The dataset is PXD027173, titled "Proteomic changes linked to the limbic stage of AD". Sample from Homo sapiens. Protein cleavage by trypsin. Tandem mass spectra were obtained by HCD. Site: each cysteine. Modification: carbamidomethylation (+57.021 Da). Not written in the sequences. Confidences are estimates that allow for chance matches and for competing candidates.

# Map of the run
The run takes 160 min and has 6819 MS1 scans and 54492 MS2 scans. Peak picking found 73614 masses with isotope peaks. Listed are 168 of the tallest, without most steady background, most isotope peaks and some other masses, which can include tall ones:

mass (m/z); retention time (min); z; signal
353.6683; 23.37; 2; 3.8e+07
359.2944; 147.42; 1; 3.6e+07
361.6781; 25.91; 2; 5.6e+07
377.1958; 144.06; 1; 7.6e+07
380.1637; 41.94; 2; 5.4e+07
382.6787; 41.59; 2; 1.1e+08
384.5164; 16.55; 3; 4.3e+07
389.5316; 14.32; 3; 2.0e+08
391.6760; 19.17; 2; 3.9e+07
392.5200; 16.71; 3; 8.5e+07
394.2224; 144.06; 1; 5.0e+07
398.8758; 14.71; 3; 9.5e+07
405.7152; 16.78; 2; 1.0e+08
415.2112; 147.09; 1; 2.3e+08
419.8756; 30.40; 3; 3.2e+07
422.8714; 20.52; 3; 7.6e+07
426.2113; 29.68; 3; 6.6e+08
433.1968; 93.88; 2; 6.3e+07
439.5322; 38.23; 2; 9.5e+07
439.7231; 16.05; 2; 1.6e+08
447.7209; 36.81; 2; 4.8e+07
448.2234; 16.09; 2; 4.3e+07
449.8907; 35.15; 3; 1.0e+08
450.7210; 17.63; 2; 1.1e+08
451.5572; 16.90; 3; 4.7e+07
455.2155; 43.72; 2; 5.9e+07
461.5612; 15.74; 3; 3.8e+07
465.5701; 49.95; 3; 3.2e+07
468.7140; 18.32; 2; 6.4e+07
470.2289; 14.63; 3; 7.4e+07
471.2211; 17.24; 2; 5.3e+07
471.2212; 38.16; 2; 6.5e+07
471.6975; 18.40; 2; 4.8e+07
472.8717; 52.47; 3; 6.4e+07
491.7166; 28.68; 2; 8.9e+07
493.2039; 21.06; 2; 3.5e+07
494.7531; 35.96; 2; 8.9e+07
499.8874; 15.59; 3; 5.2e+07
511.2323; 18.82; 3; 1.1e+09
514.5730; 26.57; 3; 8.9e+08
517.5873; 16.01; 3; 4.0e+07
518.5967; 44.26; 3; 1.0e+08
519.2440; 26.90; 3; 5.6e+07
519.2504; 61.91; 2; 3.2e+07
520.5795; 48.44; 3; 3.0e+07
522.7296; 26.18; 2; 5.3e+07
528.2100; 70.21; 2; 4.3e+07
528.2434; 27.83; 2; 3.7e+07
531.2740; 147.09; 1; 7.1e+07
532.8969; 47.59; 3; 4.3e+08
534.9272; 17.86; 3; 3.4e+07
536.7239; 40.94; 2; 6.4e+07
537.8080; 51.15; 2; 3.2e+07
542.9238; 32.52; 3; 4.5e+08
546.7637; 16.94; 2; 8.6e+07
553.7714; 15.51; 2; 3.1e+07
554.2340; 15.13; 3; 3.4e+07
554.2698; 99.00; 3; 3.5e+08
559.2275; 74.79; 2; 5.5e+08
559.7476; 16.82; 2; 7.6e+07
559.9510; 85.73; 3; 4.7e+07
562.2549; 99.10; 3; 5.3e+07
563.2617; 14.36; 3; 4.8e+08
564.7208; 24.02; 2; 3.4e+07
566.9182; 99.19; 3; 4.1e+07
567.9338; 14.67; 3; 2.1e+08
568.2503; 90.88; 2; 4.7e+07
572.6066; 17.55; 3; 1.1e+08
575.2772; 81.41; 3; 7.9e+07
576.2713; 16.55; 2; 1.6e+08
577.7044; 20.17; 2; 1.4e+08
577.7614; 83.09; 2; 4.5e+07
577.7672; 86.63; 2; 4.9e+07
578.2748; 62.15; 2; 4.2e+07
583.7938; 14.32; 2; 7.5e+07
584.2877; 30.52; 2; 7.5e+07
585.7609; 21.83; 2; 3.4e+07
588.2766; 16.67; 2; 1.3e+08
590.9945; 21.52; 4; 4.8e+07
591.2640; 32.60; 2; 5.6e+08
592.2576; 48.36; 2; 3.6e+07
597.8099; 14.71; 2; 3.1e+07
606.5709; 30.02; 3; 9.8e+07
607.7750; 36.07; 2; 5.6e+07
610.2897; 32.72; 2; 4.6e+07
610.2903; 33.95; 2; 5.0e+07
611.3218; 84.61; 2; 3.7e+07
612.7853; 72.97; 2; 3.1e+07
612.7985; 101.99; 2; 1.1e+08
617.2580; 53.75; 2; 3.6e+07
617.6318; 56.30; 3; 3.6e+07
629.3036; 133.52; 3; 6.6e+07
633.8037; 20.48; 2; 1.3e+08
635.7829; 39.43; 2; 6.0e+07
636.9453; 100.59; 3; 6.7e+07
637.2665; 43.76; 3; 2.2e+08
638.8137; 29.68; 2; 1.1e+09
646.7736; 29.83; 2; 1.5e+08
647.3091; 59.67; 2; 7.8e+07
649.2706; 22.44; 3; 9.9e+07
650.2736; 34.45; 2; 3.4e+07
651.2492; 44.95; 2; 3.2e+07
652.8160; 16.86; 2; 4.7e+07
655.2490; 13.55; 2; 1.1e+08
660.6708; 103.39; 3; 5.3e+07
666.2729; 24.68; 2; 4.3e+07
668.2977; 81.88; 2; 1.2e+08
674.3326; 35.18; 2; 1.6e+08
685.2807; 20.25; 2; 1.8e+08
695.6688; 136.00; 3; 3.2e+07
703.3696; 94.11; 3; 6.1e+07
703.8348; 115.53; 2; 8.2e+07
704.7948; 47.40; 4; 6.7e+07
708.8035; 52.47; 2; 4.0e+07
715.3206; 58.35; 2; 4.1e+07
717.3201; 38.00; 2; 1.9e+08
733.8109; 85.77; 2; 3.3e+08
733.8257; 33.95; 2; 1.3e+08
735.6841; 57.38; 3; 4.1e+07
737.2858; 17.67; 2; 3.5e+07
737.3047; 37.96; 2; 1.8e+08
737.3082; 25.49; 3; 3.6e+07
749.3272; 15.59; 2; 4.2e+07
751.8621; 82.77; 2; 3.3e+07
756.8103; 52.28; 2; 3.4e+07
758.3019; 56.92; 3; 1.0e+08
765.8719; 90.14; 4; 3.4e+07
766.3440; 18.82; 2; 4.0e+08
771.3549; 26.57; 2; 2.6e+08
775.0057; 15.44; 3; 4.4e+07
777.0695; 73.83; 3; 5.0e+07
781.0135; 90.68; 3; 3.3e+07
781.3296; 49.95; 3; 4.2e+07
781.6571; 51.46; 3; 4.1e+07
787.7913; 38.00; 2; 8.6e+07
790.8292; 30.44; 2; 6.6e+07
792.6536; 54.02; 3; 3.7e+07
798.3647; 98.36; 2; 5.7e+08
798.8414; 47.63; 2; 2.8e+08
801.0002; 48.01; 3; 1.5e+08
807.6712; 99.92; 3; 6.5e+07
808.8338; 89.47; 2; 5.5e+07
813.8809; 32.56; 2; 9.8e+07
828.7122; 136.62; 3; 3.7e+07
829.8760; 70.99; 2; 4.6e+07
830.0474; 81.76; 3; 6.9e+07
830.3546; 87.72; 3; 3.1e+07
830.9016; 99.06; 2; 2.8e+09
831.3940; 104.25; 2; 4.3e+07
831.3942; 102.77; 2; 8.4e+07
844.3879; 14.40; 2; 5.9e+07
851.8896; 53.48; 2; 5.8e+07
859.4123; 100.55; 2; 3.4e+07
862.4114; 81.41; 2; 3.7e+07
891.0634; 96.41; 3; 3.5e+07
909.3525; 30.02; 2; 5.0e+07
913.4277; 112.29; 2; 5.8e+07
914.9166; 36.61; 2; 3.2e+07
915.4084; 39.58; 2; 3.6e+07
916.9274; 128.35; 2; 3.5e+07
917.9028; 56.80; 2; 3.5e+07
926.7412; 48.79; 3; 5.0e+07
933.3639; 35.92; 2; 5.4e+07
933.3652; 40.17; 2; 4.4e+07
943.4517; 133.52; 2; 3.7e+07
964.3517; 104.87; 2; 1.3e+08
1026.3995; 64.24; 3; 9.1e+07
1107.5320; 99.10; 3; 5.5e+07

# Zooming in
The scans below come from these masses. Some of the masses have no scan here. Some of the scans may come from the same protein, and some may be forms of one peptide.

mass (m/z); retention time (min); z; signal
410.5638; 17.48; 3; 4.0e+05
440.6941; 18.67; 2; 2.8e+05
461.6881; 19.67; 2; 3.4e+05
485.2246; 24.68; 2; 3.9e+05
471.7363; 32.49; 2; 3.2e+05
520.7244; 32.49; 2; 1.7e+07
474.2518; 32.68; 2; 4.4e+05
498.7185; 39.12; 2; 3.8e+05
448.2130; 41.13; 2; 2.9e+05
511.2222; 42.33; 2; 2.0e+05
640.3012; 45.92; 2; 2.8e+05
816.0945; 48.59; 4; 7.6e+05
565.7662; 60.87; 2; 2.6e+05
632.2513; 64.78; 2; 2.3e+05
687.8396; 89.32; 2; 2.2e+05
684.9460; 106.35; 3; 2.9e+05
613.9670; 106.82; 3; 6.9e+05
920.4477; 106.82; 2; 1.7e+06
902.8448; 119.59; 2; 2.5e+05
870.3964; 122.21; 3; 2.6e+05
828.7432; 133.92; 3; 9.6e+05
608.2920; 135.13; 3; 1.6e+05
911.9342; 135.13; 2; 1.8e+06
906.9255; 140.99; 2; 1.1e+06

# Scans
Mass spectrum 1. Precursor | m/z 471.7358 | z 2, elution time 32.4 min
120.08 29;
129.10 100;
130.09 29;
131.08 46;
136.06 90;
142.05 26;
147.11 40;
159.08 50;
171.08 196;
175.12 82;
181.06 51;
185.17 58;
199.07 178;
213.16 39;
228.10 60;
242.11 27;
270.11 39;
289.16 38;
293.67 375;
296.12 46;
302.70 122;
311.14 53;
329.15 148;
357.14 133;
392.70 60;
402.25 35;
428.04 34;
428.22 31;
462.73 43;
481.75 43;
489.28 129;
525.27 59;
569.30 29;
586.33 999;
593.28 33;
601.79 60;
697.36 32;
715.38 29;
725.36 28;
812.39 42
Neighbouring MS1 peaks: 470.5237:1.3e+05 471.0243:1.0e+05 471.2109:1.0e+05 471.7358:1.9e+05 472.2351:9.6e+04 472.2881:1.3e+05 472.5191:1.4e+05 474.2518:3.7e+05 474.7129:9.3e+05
Interpreted peaks: y_1 (175.12) | y_2 (289.16) | y_3 (402.25) | y_4 (489.28) | y_5 (586.33) | y_5^2 (293.67) | y_6 (715.38) | y_7^2 (392.70) | y_8^2 (428.22) | b_2 (159.08) | b_3 (228.10) | b_4 (357.14) | y_5-NH3 (569.30) | y_6-H2O (697.36) | a_2 (131.08) | a_4 (329.15) | prec-H2O^2 (462.73) | internal S[Dehydrated]E-CO (171.08) | internal S[Dehydrated]E-H2O (181.06) | internal S[Dehydrated]E (199.07) | internal AS[Dehydrated]E (270.11) | internal S[Dehydrated]EP (296.12)
Candidates, best first:
1) SAS[Dehydrated]EPSLNR [good, 90%]

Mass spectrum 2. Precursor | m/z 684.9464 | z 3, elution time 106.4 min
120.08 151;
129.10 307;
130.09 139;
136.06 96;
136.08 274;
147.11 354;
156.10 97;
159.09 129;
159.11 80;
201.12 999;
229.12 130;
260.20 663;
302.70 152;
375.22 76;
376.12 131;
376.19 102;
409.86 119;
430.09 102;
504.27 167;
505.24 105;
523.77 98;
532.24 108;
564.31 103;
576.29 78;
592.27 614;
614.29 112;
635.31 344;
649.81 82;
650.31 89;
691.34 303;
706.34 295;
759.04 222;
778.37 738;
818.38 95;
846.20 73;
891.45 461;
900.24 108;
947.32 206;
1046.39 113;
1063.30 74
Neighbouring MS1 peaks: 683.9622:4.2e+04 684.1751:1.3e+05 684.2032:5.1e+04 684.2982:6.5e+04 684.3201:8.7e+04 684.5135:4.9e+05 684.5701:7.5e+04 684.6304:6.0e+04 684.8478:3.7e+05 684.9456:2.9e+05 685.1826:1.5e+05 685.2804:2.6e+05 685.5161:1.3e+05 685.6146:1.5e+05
Interpreted peaks: y_3 (376.19) | y_4 (505.24) | y_5 (592.27) | y_6 (691.34) | y_7 (778.37) | y_8 (891.45) | b_8 (900.24) | b_9 (1063.30) | internal PGDYV (532.24) | immonium Y (136.08)
Candidates, best first:
1) DS[Phospho]STCPGDYVLSVSENSR [speculative, 30%]
2) DSS[Phospho]TCPGDYVLSVSENSR [speculative, 30%]
3) DSST[Phospho]CPGDYVLSVSENSR [speculative, 25%]
4) none of these [speculative, 15%]
These differ only in where the modification sits.

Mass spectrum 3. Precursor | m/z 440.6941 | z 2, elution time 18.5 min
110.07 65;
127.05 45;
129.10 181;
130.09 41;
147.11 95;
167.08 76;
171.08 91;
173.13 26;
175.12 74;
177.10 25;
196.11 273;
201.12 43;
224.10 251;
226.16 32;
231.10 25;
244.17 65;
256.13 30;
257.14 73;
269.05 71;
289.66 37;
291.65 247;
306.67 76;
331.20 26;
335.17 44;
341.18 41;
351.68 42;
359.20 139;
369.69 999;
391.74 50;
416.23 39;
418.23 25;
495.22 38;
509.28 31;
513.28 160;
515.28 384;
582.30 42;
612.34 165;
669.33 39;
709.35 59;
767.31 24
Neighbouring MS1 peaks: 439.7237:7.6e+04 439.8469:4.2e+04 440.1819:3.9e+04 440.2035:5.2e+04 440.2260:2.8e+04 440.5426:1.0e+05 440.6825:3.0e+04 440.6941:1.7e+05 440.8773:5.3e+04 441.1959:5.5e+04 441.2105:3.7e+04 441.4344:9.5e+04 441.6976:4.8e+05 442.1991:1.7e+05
Interpreted peaks: y_1 (147.11) | y_2 (244.17) | y_3 (331.20) | y_4 (418.23) | y_5 (515.28) | y_6 (612.34) | y_6^2 (306.67) | b_2 (269.05) | y_1-H2O (129.10) | y_1-NH3 (130.09) | y_2-H2O (226.16) | y_7-H3PO4^2 (341.18) | b_2-H3PO4 (171.08)
Candidates, best first:
1) TS[Phospho]PPSSPK [good, 95%]

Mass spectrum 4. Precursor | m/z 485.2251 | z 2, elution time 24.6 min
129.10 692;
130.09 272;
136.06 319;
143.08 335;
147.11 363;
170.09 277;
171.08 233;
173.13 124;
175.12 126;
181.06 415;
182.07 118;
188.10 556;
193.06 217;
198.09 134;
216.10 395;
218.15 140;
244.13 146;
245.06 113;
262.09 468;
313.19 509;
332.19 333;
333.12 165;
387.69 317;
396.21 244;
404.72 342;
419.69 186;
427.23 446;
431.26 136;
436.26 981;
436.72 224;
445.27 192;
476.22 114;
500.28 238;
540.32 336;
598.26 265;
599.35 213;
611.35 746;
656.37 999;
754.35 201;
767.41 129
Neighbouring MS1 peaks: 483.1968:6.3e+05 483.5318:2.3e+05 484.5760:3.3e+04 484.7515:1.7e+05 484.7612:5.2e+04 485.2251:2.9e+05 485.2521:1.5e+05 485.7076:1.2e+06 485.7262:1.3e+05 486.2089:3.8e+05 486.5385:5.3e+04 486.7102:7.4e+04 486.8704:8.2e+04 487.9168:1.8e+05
Interpreted peaks: y_1 (147.11) | y_3 (332.19) | y_4 (431.26) | y_5 (598.26) | y_7 (754.35) | b_2 (216.10) | y_1-H2O (129.10) | y_1-NH3 (130.09) | y_5-H3PO4 (500.28) | y_6-H3PO4 (599.35) | y_7-H3PO4 (656.37) | y_8-NH3^2 (419.69) | b_2-H2O (198.09) | a_2 (188.10) | prec-H2O^2 (476.22)
Candidates, best first:
1) NTGVS[Phospho]VGQK [firm, 99%]

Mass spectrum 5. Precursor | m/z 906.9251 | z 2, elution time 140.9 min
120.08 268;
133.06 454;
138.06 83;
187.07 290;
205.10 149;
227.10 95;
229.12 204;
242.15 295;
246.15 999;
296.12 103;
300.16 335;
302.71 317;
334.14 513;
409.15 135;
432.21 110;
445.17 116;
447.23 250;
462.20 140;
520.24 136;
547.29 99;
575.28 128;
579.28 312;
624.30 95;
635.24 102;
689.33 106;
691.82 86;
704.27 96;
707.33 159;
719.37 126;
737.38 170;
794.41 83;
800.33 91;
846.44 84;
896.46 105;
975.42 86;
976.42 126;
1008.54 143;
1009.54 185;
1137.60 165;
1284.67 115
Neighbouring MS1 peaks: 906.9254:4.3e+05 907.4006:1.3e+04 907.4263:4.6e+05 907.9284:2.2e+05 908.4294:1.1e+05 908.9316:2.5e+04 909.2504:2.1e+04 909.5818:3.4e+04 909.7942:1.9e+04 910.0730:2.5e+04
Interpreted peaks: b_7 (707.33) | y_7-H2O (975.42) | y_8-H3PO4 (1008.54) | b_7-H2O (689.33)
Candidates, best first:
1) EINAAHAILS[Phospho]DS[Phospho]KKR [tentative, 60%]
2) none of these [tentative, 40%]

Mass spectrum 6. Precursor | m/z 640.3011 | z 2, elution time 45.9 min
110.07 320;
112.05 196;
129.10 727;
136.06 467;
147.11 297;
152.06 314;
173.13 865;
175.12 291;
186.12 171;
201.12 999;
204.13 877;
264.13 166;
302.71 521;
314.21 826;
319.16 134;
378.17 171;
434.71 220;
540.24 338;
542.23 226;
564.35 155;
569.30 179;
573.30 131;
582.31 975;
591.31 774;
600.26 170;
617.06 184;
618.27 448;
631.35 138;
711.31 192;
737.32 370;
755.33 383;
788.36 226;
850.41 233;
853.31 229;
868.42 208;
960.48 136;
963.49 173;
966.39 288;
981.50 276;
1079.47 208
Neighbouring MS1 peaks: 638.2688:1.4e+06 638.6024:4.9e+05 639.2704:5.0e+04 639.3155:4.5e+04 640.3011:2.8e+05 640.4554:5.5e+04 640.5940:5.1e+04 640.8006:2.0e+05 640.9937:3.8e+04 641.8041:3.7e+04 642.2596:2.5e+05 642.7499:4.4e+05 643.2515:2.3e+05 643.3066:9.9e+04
Interpreted peaks: y_1 (147.11) | y_2 (204.13) | y_3 (319.16) | y_7 (853.31) | y_8 (966.39) | y_9 (1079.47) | y_9^2 (540.24) | b_2 (201.12) | b_3 (314.21) | b_5 (564.35) | y_1-H2O (129.10) | y_2-H2O (186.12) | y_6-H3PO4 (618.27) | y_7-H3PO4 (755.33) | y_7-H3PO4^2 (378.17) | y_8-H3PO4 (868.42) | y_8-H3PO4^2 (434.71) | y_9-H3PO4 (981.50) | a_2 (173.13) | prec-H3PO4^2 (591.31) | immonium H (110.07)
Candidates, best first:
1) SIIIHTS[Phospho]EDGK [tentative, 50%]
2) SIIIHT[Phospho]SEDGK [tentative, 50%]
These differ only in where the modification sits.

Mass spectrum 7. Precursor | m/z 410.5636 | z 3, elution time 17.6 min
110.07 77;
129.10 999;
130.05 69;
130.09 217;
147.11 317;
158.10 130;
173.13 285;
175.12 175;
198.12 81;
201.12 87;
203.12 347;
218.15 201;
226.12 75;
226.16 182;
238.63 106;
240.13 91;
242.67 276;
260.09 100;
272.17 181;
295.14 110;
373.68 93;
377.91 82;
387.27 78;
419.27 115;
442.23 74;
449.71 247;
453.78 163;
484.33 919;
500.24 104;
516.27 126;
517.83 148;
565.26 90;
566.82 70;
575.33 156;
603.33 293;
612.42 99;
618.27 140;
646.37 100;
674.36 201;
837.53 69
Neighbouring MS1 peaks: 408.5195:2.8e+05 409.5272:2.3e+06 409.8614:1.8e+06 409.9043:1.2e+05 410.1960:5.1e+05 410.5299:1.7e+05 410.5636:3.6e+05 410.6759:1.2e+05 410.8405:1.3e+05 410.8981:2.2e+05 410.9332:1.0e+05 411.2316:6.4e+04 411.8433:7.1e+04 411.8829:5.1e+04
Interpreted peaks: y_1 (175.12) | y_3 (387.27) | y_4 (484.33) | y_4^2 (242.67) | y_5 (612.42) | y_7 (837.53) | y_7^2 (419.27) | y_9^2 (566.82) | b_2 (226.16) | b_5 (618.27) | b_6^2 (373.68) | y_8-H3PO4^2 (453.78) | y_9-H3PO4^2 (517.83) | prec-H3PO4^3 (377.91)
Candidates, best first:
1) PKS[Phospho]PQKPIVR [firm, 99%]

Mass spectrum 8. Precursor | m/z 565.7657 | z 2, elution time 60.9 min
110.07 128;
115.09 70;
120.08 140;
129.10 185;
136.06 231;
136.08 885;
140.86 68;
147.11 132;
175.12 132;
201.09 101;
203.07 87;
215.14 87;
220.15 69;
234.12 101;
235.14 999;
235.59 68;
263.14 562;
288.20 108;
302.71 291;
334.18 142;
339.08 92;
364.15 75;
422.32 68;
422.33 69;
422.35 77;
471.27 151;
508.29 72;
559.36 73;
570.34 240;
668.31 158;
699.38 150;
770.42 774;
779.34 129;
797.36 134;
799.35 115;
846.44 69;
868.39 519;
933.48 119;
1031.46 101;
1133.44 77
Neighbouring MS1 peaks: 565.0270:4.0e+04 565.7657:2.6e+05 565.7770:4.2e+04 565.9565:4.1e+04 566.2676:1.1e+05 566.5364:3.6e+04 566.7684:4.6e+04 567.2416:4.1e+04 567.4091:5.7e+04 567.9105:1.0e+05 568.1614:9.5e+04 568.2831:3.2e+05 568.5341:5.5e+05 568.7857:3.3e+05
Interpreted peaks: y_1 (175.12) | y_2 (288.20) | y_5 (668.31) | y_6 (797.36) | y_7 (868.39) | y_8 (1031.46) | b_2 (263.14) | b_3 (334.18) | y_4-H3PO4 (471.27) | y_5-H3PO4 (570.34) | y_6-H3PO4 (699.38) | y_6-H2O (779.34) | y_7-H3PO4 (770.42) | y_8-H3PO4 (933.48) | a_2 (235.14) | internal AE (201.09) | internal YAE (364.15) | immonium Y (136.08)
Candidates, best first:
1) VYAEVNS[Phospho]LR [firm, 99%]

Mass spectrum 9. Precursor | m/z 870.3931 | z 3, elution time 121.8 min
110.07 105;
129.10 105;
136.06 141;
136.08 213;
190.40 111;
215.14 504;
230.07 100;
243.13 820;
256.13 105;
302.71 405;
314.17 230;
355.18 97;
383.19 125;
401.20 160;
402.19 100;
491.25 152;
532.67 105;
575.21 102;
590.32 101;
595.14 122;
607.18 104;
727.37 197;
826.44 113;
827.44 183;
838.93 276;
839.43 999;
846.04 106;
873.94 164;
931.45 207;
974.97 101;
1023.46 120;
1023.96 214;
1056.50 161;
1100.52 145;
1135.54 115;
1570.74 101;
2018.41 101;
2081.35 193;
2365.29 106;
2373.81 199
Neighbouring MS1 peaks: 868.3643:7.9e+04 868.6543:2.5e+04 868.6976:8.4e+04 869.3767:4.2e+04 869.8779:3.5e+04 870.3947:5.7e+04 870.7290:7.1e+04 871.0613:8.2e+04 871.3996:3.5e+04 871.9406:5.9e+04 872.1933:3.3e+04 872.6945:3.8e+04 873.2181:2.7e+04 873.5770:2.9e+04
Interpreted peaks: y_5 (491.25) | y_6 (590.32) | y_7 (727.37) | y_8 (826.44) | y_16^2 (838.93) | y_19^2 (1023.46) | b_2 (243.13) | b_3 (314.17) | b_4 (401.20) | y_1-H2O (129.10) | y_7-H2O^2 (355.18) | b_4-H2O (383.19) | a_2 (215.14) | immonium H (110.07) | immonium Y (136.08) | y_19^2 13C (1023.96)
Candidates, best first:
1) LEASYSDS[Phospho]PPGEEDLLVHVAEGSK [fair, 80%]
2) LEASYS[Phospho]DSPPGEEDLLVHVAEGSK [speculative, 5%]
These differ only in where the modification sits.

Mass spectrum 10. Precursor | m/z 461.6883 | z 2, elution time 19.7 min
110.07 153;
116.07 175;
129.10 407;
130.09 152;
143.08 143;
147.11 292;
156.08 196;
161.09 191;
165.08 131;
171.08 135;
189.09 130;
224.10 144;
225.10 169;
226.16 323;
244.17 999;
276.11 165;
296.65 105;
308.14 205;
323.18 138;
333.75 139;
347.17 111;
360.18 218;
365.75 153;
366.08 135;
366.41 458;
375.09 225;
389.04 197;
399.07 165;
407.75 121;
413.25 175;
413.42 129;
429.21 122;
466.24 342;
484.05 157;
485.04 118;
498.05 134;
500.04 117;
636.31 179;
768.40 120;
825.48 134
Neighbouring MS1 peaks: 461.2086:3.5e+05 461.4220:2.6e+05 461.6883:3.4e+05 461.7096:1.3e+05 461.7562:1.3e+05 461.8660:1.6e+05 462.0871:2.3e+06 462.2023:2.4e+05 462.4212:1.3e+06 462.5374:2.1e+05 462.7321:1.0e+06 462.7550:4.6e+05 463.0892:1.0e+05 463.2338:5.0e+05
Interpreted peaks: nothing assigned
Candidates, best first: none found

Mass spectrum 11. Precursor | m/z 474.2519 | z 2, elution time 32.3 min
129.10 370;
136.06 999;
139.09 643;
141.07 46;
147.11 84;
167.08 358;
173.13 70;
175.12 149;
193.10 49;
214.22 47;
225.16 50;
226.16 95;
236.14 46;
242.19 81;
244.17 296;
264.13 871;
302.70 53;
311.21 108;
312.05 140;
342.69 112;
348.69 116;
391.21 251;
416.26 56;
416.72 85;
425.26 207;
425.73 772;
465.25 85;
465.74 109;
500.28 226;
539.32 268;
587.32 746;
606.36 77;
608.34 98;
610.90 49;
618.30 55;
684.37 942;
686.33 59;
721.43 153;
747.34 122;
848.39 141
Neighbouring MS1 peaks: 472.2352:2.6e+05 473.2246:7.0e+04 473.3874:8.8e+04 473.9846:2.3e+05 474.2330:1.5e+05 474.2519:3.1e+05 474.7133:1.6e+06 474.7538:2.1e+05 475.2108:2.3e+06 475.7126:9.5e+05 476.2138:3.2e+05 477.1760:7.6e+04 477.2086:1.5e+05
Interpreted peaks: y_1 (147.11) | y_2 (244.17) | y_5 (539.32) | b_2 (242.19) | y_1-H2O (129.10) | y_2-H2O (226.16) | y_6-H3PO4 (608.34) | y_7-H3PO4 (721.43) | b_2-NH3 (225.16) | b_3-H3PO4 (311.21) | b_6-H3PO4 (606.36) | b_6-H2O (686.33) | prec-H3PO4^2 (425.26) | prec-H2O^2 (465.25) | prec-NH3^2 (465.74)
Candidates, best first:
1) KIS[Phospho]PPTPK [firm, 99%]

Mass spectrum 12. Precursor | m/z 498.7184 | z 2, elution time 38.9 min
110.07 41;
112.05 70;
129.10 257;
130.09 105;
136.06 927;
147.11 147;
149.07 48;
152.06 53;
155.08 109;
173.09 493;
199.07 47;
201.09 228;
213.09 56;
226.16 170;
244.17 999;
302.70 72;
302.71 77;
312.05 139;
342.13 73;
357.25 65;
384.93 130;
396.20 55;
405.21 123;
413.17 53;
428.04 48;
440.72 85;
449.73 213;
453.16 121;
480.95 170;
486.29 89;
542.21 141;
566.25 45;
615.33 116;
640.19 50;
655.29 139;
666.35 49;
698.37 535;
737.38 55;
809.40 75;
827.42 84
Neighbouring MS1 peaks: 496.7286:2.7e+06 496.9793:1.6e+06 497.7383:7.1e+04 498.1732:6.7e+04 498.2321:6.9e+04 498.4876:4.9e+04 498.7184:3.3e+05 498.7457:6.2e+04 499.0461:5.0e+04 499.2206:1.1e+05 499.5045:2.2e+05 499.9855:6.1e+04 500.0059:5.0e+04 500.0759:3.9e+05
Interpreted peaks: y_1 (147.11) | y_2 (244.17) | y_3 (357.25) | y_4 (486.29) | y_5 (615.33) | b_2 (201.09) | b_5 (640.19) | y_1-H2O (129.10) | y_1-NH3 (130.09) | y_2-H2O (226.16) | y_6-H3PO4 (698.37) | y_7-H3PO4 (827.42) | b_4-H3PO4 (413.17) | b_5-H3PO4 (542.21) | b_6-H3PO4 (655.29) | a_2 (173.09) | prec-H3PO4^2 (449.73)
Candidates, best first:
1) AET[Phospho]EEIPK [firm, 99%]

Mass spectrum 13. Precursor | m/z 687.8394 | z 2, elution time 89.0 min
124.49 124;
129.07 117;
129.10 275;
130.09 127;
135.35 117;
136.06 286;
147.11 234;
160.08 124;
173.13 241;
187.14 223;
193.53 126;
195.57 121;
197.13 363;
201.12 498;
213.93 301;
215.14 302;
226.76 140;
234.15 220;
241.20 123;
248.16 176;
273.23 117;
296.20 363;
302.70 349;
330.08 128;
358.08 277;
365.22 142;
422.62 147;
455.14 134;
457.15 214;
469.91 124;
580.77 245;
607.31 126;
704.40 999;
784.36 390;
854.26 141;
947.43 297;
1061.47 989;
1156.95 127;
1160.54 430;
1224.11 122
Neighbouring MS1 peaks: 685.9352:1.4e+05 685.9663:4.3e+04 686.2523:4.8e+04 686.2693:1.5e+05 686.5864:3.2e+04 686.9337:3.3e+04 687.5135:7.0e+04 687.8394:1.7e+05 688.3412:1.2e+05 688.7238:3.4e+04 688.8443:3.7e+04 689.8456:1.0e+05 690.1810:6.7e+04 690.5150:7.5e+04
Interpreted peaks: y_1 (147.11) | y_2 (234.15) | y_6 (784.36) | y_7 (947.43) | y_8 (1061.47) | y_9 (1160.54) | y_9^2 (580.77) | b_2 (215.14) | y_1-H2O (129.10) | y_1-NH3 (130.09) | b_2-H2O (197.13) | b_3-H2O (296.20) | a_2 (187.14) | internal TV-CO (173.13) | internal TV (201.12)
Candidates, best first:
1) ITVNYPPY[Phospho]ISK [tentative, 50%]
2) ITVNY[Phospho]PPYISK [tentative, 45%]
These differ only in where the modification sits.

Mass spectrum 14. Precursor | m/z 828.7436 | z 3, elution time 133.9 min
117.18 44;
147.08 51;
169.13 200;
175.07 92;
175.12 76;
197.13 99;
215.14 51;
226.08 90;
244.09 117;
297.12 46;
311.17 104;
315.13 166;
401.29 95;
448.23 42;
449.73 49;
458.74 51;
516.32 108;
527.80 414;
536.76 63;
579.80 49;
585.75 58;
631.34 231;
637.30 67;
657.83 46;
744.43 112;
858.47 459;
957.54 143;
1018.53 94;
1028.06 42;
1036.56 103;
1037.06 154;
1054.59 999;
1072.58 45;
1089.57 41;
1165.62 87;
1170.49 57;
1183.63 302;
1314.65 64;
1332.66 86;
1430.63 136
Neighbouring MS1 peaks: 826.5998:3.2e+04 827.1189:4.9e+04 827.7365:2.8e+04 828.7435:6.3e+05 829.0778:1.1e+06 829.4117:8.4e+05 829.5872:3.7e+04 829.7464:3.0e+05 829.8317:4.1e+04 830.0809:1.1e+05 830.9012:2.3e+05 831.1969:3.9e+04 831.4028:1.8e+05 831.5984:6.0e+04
Interpreted peaks: y_1 (175.12) | y_3 (401.29) | y_4 (516.32) | y_5 (631.34) | y_6 (744.43) | y_7 (858.47) | y_8 (957.54) | y_9 (1054.59) | y_9^2 (527.80) | y_10 (1183.63) | y_18^2 (1036.56) | b_2 (175.07) | b_13 (1430.63) | y_10-H2O (1165.62) | y_18-NH3^2 (1028.06) | b_3-H3PO4 (244.09) | b_4-H3PO4 (315.13) | b_11-H2O (1170.49) | b_11-H2O^2 (585.75) | b_13-H3PO4 (1332.66) | a_2 (147.08) | internal PV-CO (169.13) | internal PV (197.13) | internal TI (215.14) | internal PNV (311.17) | internal PNVH (448.23) | y_18^2 13C (1037.06)
Candidates, best first:
1) SSS[Phospho]APNVHINTIEPVNIDDLIR [good, 85%]
2) SS[Phospho]SAPNVHINTIEPVNIDDLIR [speculative, 10%]
These differ only in where the modification sits.

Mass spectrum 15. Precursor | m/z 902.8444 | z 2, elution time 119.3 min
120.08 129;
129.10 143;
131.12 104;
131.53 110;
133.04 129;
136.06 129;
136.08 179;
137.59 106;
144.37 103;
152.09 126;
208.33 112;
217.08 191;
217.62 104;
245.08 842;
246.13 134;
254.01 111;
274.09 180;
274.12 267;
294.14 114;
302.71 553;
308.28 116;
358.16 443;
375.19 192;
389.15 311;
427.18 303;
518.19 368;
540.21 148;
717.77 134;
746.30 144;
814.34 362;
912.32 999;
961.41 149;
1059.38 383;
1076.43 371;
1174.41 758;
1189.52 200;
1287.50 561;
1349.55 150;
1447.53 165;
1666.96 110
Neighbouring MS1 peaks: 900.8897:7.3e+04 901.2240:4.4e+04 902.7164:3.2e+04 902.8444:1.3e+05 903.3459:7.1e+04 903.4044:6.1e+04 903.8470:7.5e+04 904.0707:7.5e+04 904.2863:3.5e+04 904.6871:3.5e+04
Interpreted peaks: y_4 (540.21) | y_7 (912.32) | y_8 (1059.38) | y_9 (1174.41) | y_10 (1287.50) | y_11 (1447.53) | b_2 (245.08) | b_3 (358.16) | b_4 (518.19) | b_6 (746.30) | y_1-H2O (129.10) | y_7-H3PO4 (814.34) | y_8-H3PO4 (961.41) | y_9-H3PO4 (1076.43) | y_10-H3PO4 (1189.52) | y_11-H3PO4 (1349.55) | a_2 (217.08) | internal LC-CO (246.13) | internal LC (274.12) | internal CLD (389.15) | immonium F (120.08) | immonium C(cam) (133.04)
Candidates, best first:
1) DELCLDFPCDS[Phospho]PEK [firm, 99%]

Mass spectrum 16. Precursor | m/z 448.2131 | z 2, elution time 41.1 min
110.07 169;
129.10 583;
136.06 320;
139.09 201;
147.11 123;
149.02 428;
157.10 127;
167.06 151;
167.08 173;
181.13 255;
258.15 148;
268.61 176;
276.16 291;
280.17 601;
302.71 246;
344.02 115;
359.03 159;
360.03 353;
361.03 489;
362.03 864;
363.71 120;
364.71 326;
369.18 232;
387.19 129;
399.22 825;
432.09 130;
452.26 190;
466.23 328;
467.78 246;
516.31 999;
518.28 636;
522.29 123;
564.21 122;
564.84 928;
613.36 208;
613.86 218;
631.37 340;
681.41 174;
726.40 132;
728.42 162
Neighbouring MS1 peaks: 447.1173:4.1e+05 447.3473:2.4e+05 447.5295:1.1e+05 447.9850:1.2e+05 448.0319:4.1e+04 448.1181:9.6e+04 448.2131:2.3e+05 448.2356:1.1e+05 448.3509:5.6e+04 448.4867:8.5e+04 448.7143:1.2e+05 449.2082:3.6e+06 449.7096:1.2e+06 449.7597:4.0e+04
Interpreted peaks: y_1 (147.11) | y_2 (276.16) | y_4 (518.28) | y_5 (631.37) | y_6 (728.42) | y_6^2 (364.71) | y_1-H2O (129.10) | y_2-H2O (258.15) | y_3-H2O (387.19) | y_5-H2O (613.36) | b_2-H3PO4 (167.08) | b_3-H3PO4 (280.17) | b_5-H3PO4 (522.29) | prec-H3PO4^2 (399.22)
Candidates, best first:
1) S[Phospho]PILEEK [firm, 99%]

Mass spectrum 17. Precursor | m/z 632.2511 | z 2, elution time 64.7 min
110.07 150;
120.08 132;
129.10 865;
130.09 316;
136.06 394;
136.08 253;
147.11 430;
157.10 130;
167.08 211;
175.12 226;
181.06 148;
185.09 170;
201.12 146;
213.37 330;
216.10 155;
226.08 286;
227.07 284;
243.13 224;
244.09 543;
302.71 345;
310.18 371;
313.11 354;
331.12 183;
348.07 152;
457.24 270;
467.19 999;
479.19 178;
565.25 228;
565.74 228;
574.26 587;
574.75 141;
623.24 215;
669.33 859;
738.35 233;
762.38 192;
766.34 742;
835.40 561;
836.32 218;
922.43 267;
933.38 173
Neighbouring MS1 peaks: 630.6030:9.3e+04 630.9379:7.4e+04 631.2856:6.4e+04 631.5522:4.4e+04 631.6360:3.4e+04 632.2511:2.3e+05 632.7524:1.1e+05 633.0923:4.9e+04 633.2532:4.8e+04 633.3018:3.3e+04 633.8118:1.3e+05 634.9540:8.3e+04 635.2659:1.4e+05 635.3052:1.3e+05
Interpreted peaks: y_1 (147.11) | y_2 (310.18) | y_3 (457.24) | y_5 (669.33) | y_6 (836.32) | y_7 (933.38) | y_7^2 (467.19) | b_2 (244.09) | b_3 (331.12) | y_1-H2O (129.10) | y_1-NH3 (130.09) | y_6-H3PO4 (738.35) | y_7-H3PO4 (835.40) | y_8-H3PO4 (922.43) | b_2-H2O (226.08) | b_2-NH3 (227.07) | b_3-H2O (313.11) | a_2 (216.10) | prec-H2O^2 (623.24) | internal SP-CO (157.10) | internal SP-H2O (167.08) | internal SP (185.09) | immonium F (120.08) | immonium Y (136.08)
Candidates, best first:
1) QDSPS[Phospho]PDFYK [firm, 99%]

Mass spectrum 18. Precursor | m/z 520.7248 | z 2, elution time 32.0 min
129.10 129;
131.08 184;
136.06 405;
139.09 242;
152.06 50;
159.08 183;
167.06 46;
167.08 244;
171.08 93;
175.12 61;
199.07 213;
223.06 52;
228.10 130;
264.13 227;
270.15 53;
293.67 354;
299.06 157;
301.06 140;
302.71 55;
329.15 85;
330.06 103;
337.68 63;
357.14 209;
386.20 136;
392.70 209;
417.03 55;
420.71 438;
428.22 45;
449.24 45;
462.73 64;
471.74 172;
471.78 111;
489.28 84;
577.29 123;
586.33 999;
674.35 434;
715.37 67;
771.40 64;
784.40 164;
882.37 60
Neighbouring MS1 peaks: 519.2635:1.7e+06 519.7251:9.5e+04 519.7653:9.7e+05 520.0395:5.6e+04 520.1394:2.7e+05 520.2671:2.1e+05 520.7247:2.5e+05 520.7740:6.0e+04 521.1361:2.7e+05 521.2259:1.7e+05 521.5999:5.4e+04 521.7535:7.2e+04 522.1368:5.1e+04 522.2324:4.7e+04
Compared with scan 1, this peptide measures about 97.98 Da heavier. The peaks in common include scan 1's b_2, y_1, y_4, y_5, y_5^2 and y_6.
Interpreted peaks: y_1 (175.12) | y_4 (489.28) | y_5 (586.33) | y_5^2 (293.67) | y_6 (715.37) | y_7 (882.37) | b_2 (159.08) | y_7-H3PO4 (784.40) | y_7-H3PO4^2 (392.70) | y_8-H3PO4^2 (428.22) | b_3-H3PO4 (228.10) | b_4-H3PO4 (357.14) | a_2 (131.08) | prec-H3PO4^2 (471.74)
Candidates, best first:
1) SAS[Phospho]EPSLNR [firm, 99%]

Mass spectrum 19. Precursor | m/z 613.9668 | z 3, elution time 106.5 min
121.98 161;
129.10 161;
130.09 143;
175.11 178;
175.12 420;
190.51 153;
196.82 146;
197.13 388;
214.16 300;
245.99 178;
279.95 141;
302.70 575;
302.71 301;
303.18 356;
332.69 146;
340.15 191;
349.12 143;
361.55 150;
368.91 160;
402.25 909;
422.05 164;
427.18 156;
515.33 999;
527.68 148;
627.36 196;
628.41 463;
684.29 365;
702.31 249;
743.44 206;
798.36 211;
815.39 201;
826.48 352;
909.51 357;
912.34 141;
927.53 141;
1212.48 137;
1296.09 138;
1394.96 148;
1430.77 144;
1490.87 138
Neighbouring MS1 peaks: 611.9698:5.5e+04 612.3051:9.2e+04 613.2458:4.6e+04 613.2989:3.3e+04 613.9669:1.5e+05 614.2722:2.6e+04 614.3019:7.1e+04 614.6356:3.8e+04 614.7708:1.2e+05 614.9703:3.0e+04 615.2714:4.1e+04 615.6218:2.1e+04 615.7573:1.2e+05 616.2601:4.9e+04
Interpreted peaks: y_1 (175.12) | y_2 (303.18) | y_3 (402.25) | y_4 (515.33) | y_5 (628.41) | y_6 (743.44) | b_7 (702.31) | b_8 (815.39) | b_11 (1212.48) | y_7-H3PO4 (826.48) | y_8-H3PO4 (927.53) | b_3-NH3 (340.15) | b_4-NH3 (427.18) | b_7-H2O (684.29) | b_8-NH3 (798.36) | a_2 (214.16)
Candidates, best first:
1) QIDSGSNLTT[Phospho]DLIVQR [good, 95%]

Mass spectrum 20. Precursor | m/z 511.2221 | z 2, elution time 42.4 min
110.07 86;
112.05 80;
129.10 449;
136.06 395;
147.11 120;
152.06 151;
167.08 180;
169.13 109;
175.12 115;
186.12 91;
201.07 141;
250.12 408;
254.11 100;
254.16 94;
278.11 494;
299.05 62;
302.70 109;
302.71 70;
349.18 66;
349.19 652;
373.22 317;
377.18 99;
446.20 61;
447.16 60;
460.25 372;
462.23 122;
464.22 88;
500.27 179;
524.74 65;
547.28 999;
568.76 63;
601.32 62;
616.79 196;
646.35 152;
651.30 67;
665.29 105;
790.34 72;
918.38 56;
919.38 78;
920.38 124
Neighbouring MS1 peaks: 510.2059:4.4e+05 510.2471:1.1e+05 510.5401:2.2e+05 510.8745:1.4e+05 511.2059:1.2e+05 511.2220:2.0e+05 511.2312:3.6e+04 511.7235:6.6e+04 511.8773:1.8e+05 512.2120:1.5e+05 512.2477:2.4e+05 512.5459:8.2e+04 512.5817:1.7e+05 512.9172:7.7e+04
Interpreted peaks: y_1 (175.12) | y_3 (373.22) | y_4 (460.25) | y_5 (547.28) | y_6 (646.35) | b_3-H3PO4 (278.11) | b_4-H3PO4 (377.18) | b_5-H3PO4 (464.22) | prec-H3PO4^2 (462.23)
Candidates, best first:
1) [Gln->pyro-Glu]-QS[Phospho]PVSSPTR [firm, 99%]

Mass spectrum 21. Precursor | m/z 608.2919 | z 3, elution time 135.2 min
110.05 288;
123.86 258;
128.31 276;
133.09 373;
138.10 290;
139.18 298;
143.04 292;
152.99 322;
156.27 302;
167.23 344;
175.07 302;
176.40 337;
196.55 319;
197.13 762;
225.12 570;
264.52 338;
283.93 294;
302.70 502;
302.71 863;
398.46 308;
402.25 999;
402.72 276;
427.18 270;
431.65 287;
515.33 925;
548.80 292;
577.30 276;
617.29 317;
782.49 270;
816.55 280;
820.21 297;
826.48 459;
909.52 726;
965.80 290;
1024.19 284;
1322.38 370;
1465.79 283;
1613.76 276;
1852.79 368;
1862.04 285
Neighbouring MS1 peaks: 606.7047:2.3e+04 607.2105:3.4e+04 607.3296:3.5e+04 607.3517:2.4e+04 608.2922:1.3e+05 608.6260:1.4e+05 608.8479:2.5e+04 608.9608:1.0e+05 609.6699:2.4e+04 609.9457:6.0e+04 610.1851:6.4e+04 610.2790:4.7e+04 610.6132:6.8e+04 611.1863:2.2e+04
Interpreted peaks: y_3 (402.25) | y_4 (515.33) | b_2 (225.12) | b_4 (427.18) | y_7-H3PO4 (826.48) | a_2 (197.13)
Candidates, best first:
1) [Gln->pyro-Glu]-QIDSGSNLTT[Phospho]DLIVQR [good, 85%]
2) none of these [speculative, 15%]

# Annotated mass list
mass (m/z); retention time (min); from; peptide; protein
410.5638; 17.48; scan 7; PKS[Phospho]PQKPIVR; BRAF
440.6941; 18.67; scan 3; TS[Phospho]PPSSPK; PCYT1B
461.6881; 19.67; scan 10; unassigned; -
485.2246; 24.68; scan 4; NTGVS[Phospho]VGQK; OPCML
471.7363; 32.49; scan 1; SAS[Dehydrated]EPSLNR; BRAF
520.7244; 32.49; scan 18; SAS[Phospho]EPSLNR; BRAF
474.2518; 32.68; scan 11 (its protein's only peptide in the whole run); KIS[Phospho]PPTPK; PIK3R1 (rests on one peptide)
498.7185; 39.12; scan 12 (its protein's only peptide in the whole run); AET[Phospho]EEIPK; ROCK1 (rests on one peptide)
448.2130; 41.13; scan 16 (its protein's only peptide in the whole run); S[Phospho]PILEEK; BPTF (rests on one peptide)
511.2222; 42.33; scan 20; [Gln->pyro-Glu]-QS[Phospho]PVSSPTR; PCYT1B
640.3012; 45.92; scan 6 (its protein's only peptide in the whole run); SIIIHTS[Phospho]EDGK (site uncertain); CNR1 (rests on one peptide)
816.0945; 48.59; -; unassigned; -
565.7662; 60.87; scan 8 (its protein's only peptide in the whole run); VYAEVNS[Phospho]LR; CSNK2A2 (rests on one peptide)
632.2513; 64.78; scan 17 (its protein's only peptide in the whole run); QDSPS[Phospho]PDFYK; PCDHGC5 (rests on one peptide)
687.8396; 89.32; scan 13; ITVNYPPY[Phospho]ISK (site uncertain); OPCML
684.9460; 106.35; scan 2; DS[Phospho]STCPGDYVLSVSENSR (site uncertain); CRKL
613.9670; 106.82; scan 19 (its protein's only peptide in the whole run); QIDSGSNLTT[Phospho]DLIVQR; PCYT2 (rests on one peptide)
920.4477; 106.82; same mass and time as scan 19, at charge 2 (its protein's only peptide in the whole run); QIDSGSNLTT[Phospho]DLIVQR; PCYT2 (rests on one peptide)
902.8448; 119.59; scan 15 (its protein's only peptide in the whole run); DELCLDFPCDS[Phospho]PEK; SYBU (rests on one peptide)
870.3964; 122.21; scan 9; LEASYSDS[Phospho]PPGEEDLLVHVAEGSK (site uncertain); ATG9A
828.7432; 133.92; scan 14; SSS[Phospho]APNVHINTIEPVNIDDLIR (site uncertain); BRAF
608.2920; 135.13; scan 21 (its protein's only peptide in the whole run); [Gln->pyro-Glu]-QIDSGSNLTT[Phospho]DLIVQR; PCYT2 (rests on one peptide)
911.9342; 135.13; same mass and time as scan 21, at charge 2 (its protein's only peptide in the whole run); [Gln->pyro-Glu]-QIDSGSNLTT[Phospho]DLIVQR; PCYT2 (rests on one peptide)
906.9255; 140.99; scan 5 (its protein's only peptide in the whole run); EINAAHAILS[Phospho]DS[Phospho]KKR (uncertain); DNAJC5G, if the peptide is right (rests on one peptide)

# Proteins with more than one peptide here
- Scans 1, 7, 14 and 18: 3 peptides of Serine/threonine-protein kinase B-raf (BRAF, P15056). These scans cover residues 149-158, 363-384 and 727-735 of its 766 residues.
- Scans 3 and 20: 2 peptides of Choline-phosphate cytidylyltransferase B (PCYT1B, Q9Y5K3). These scans cover residues 318-326 and 345-352 of its 369 residues.
- Scans 4 and 13: 2 peptides of Opioid-binding protein/cell adhesion molecule (OPCML, Q14982). These scans cover residues 218-228 and 231-239 of its 345 residues.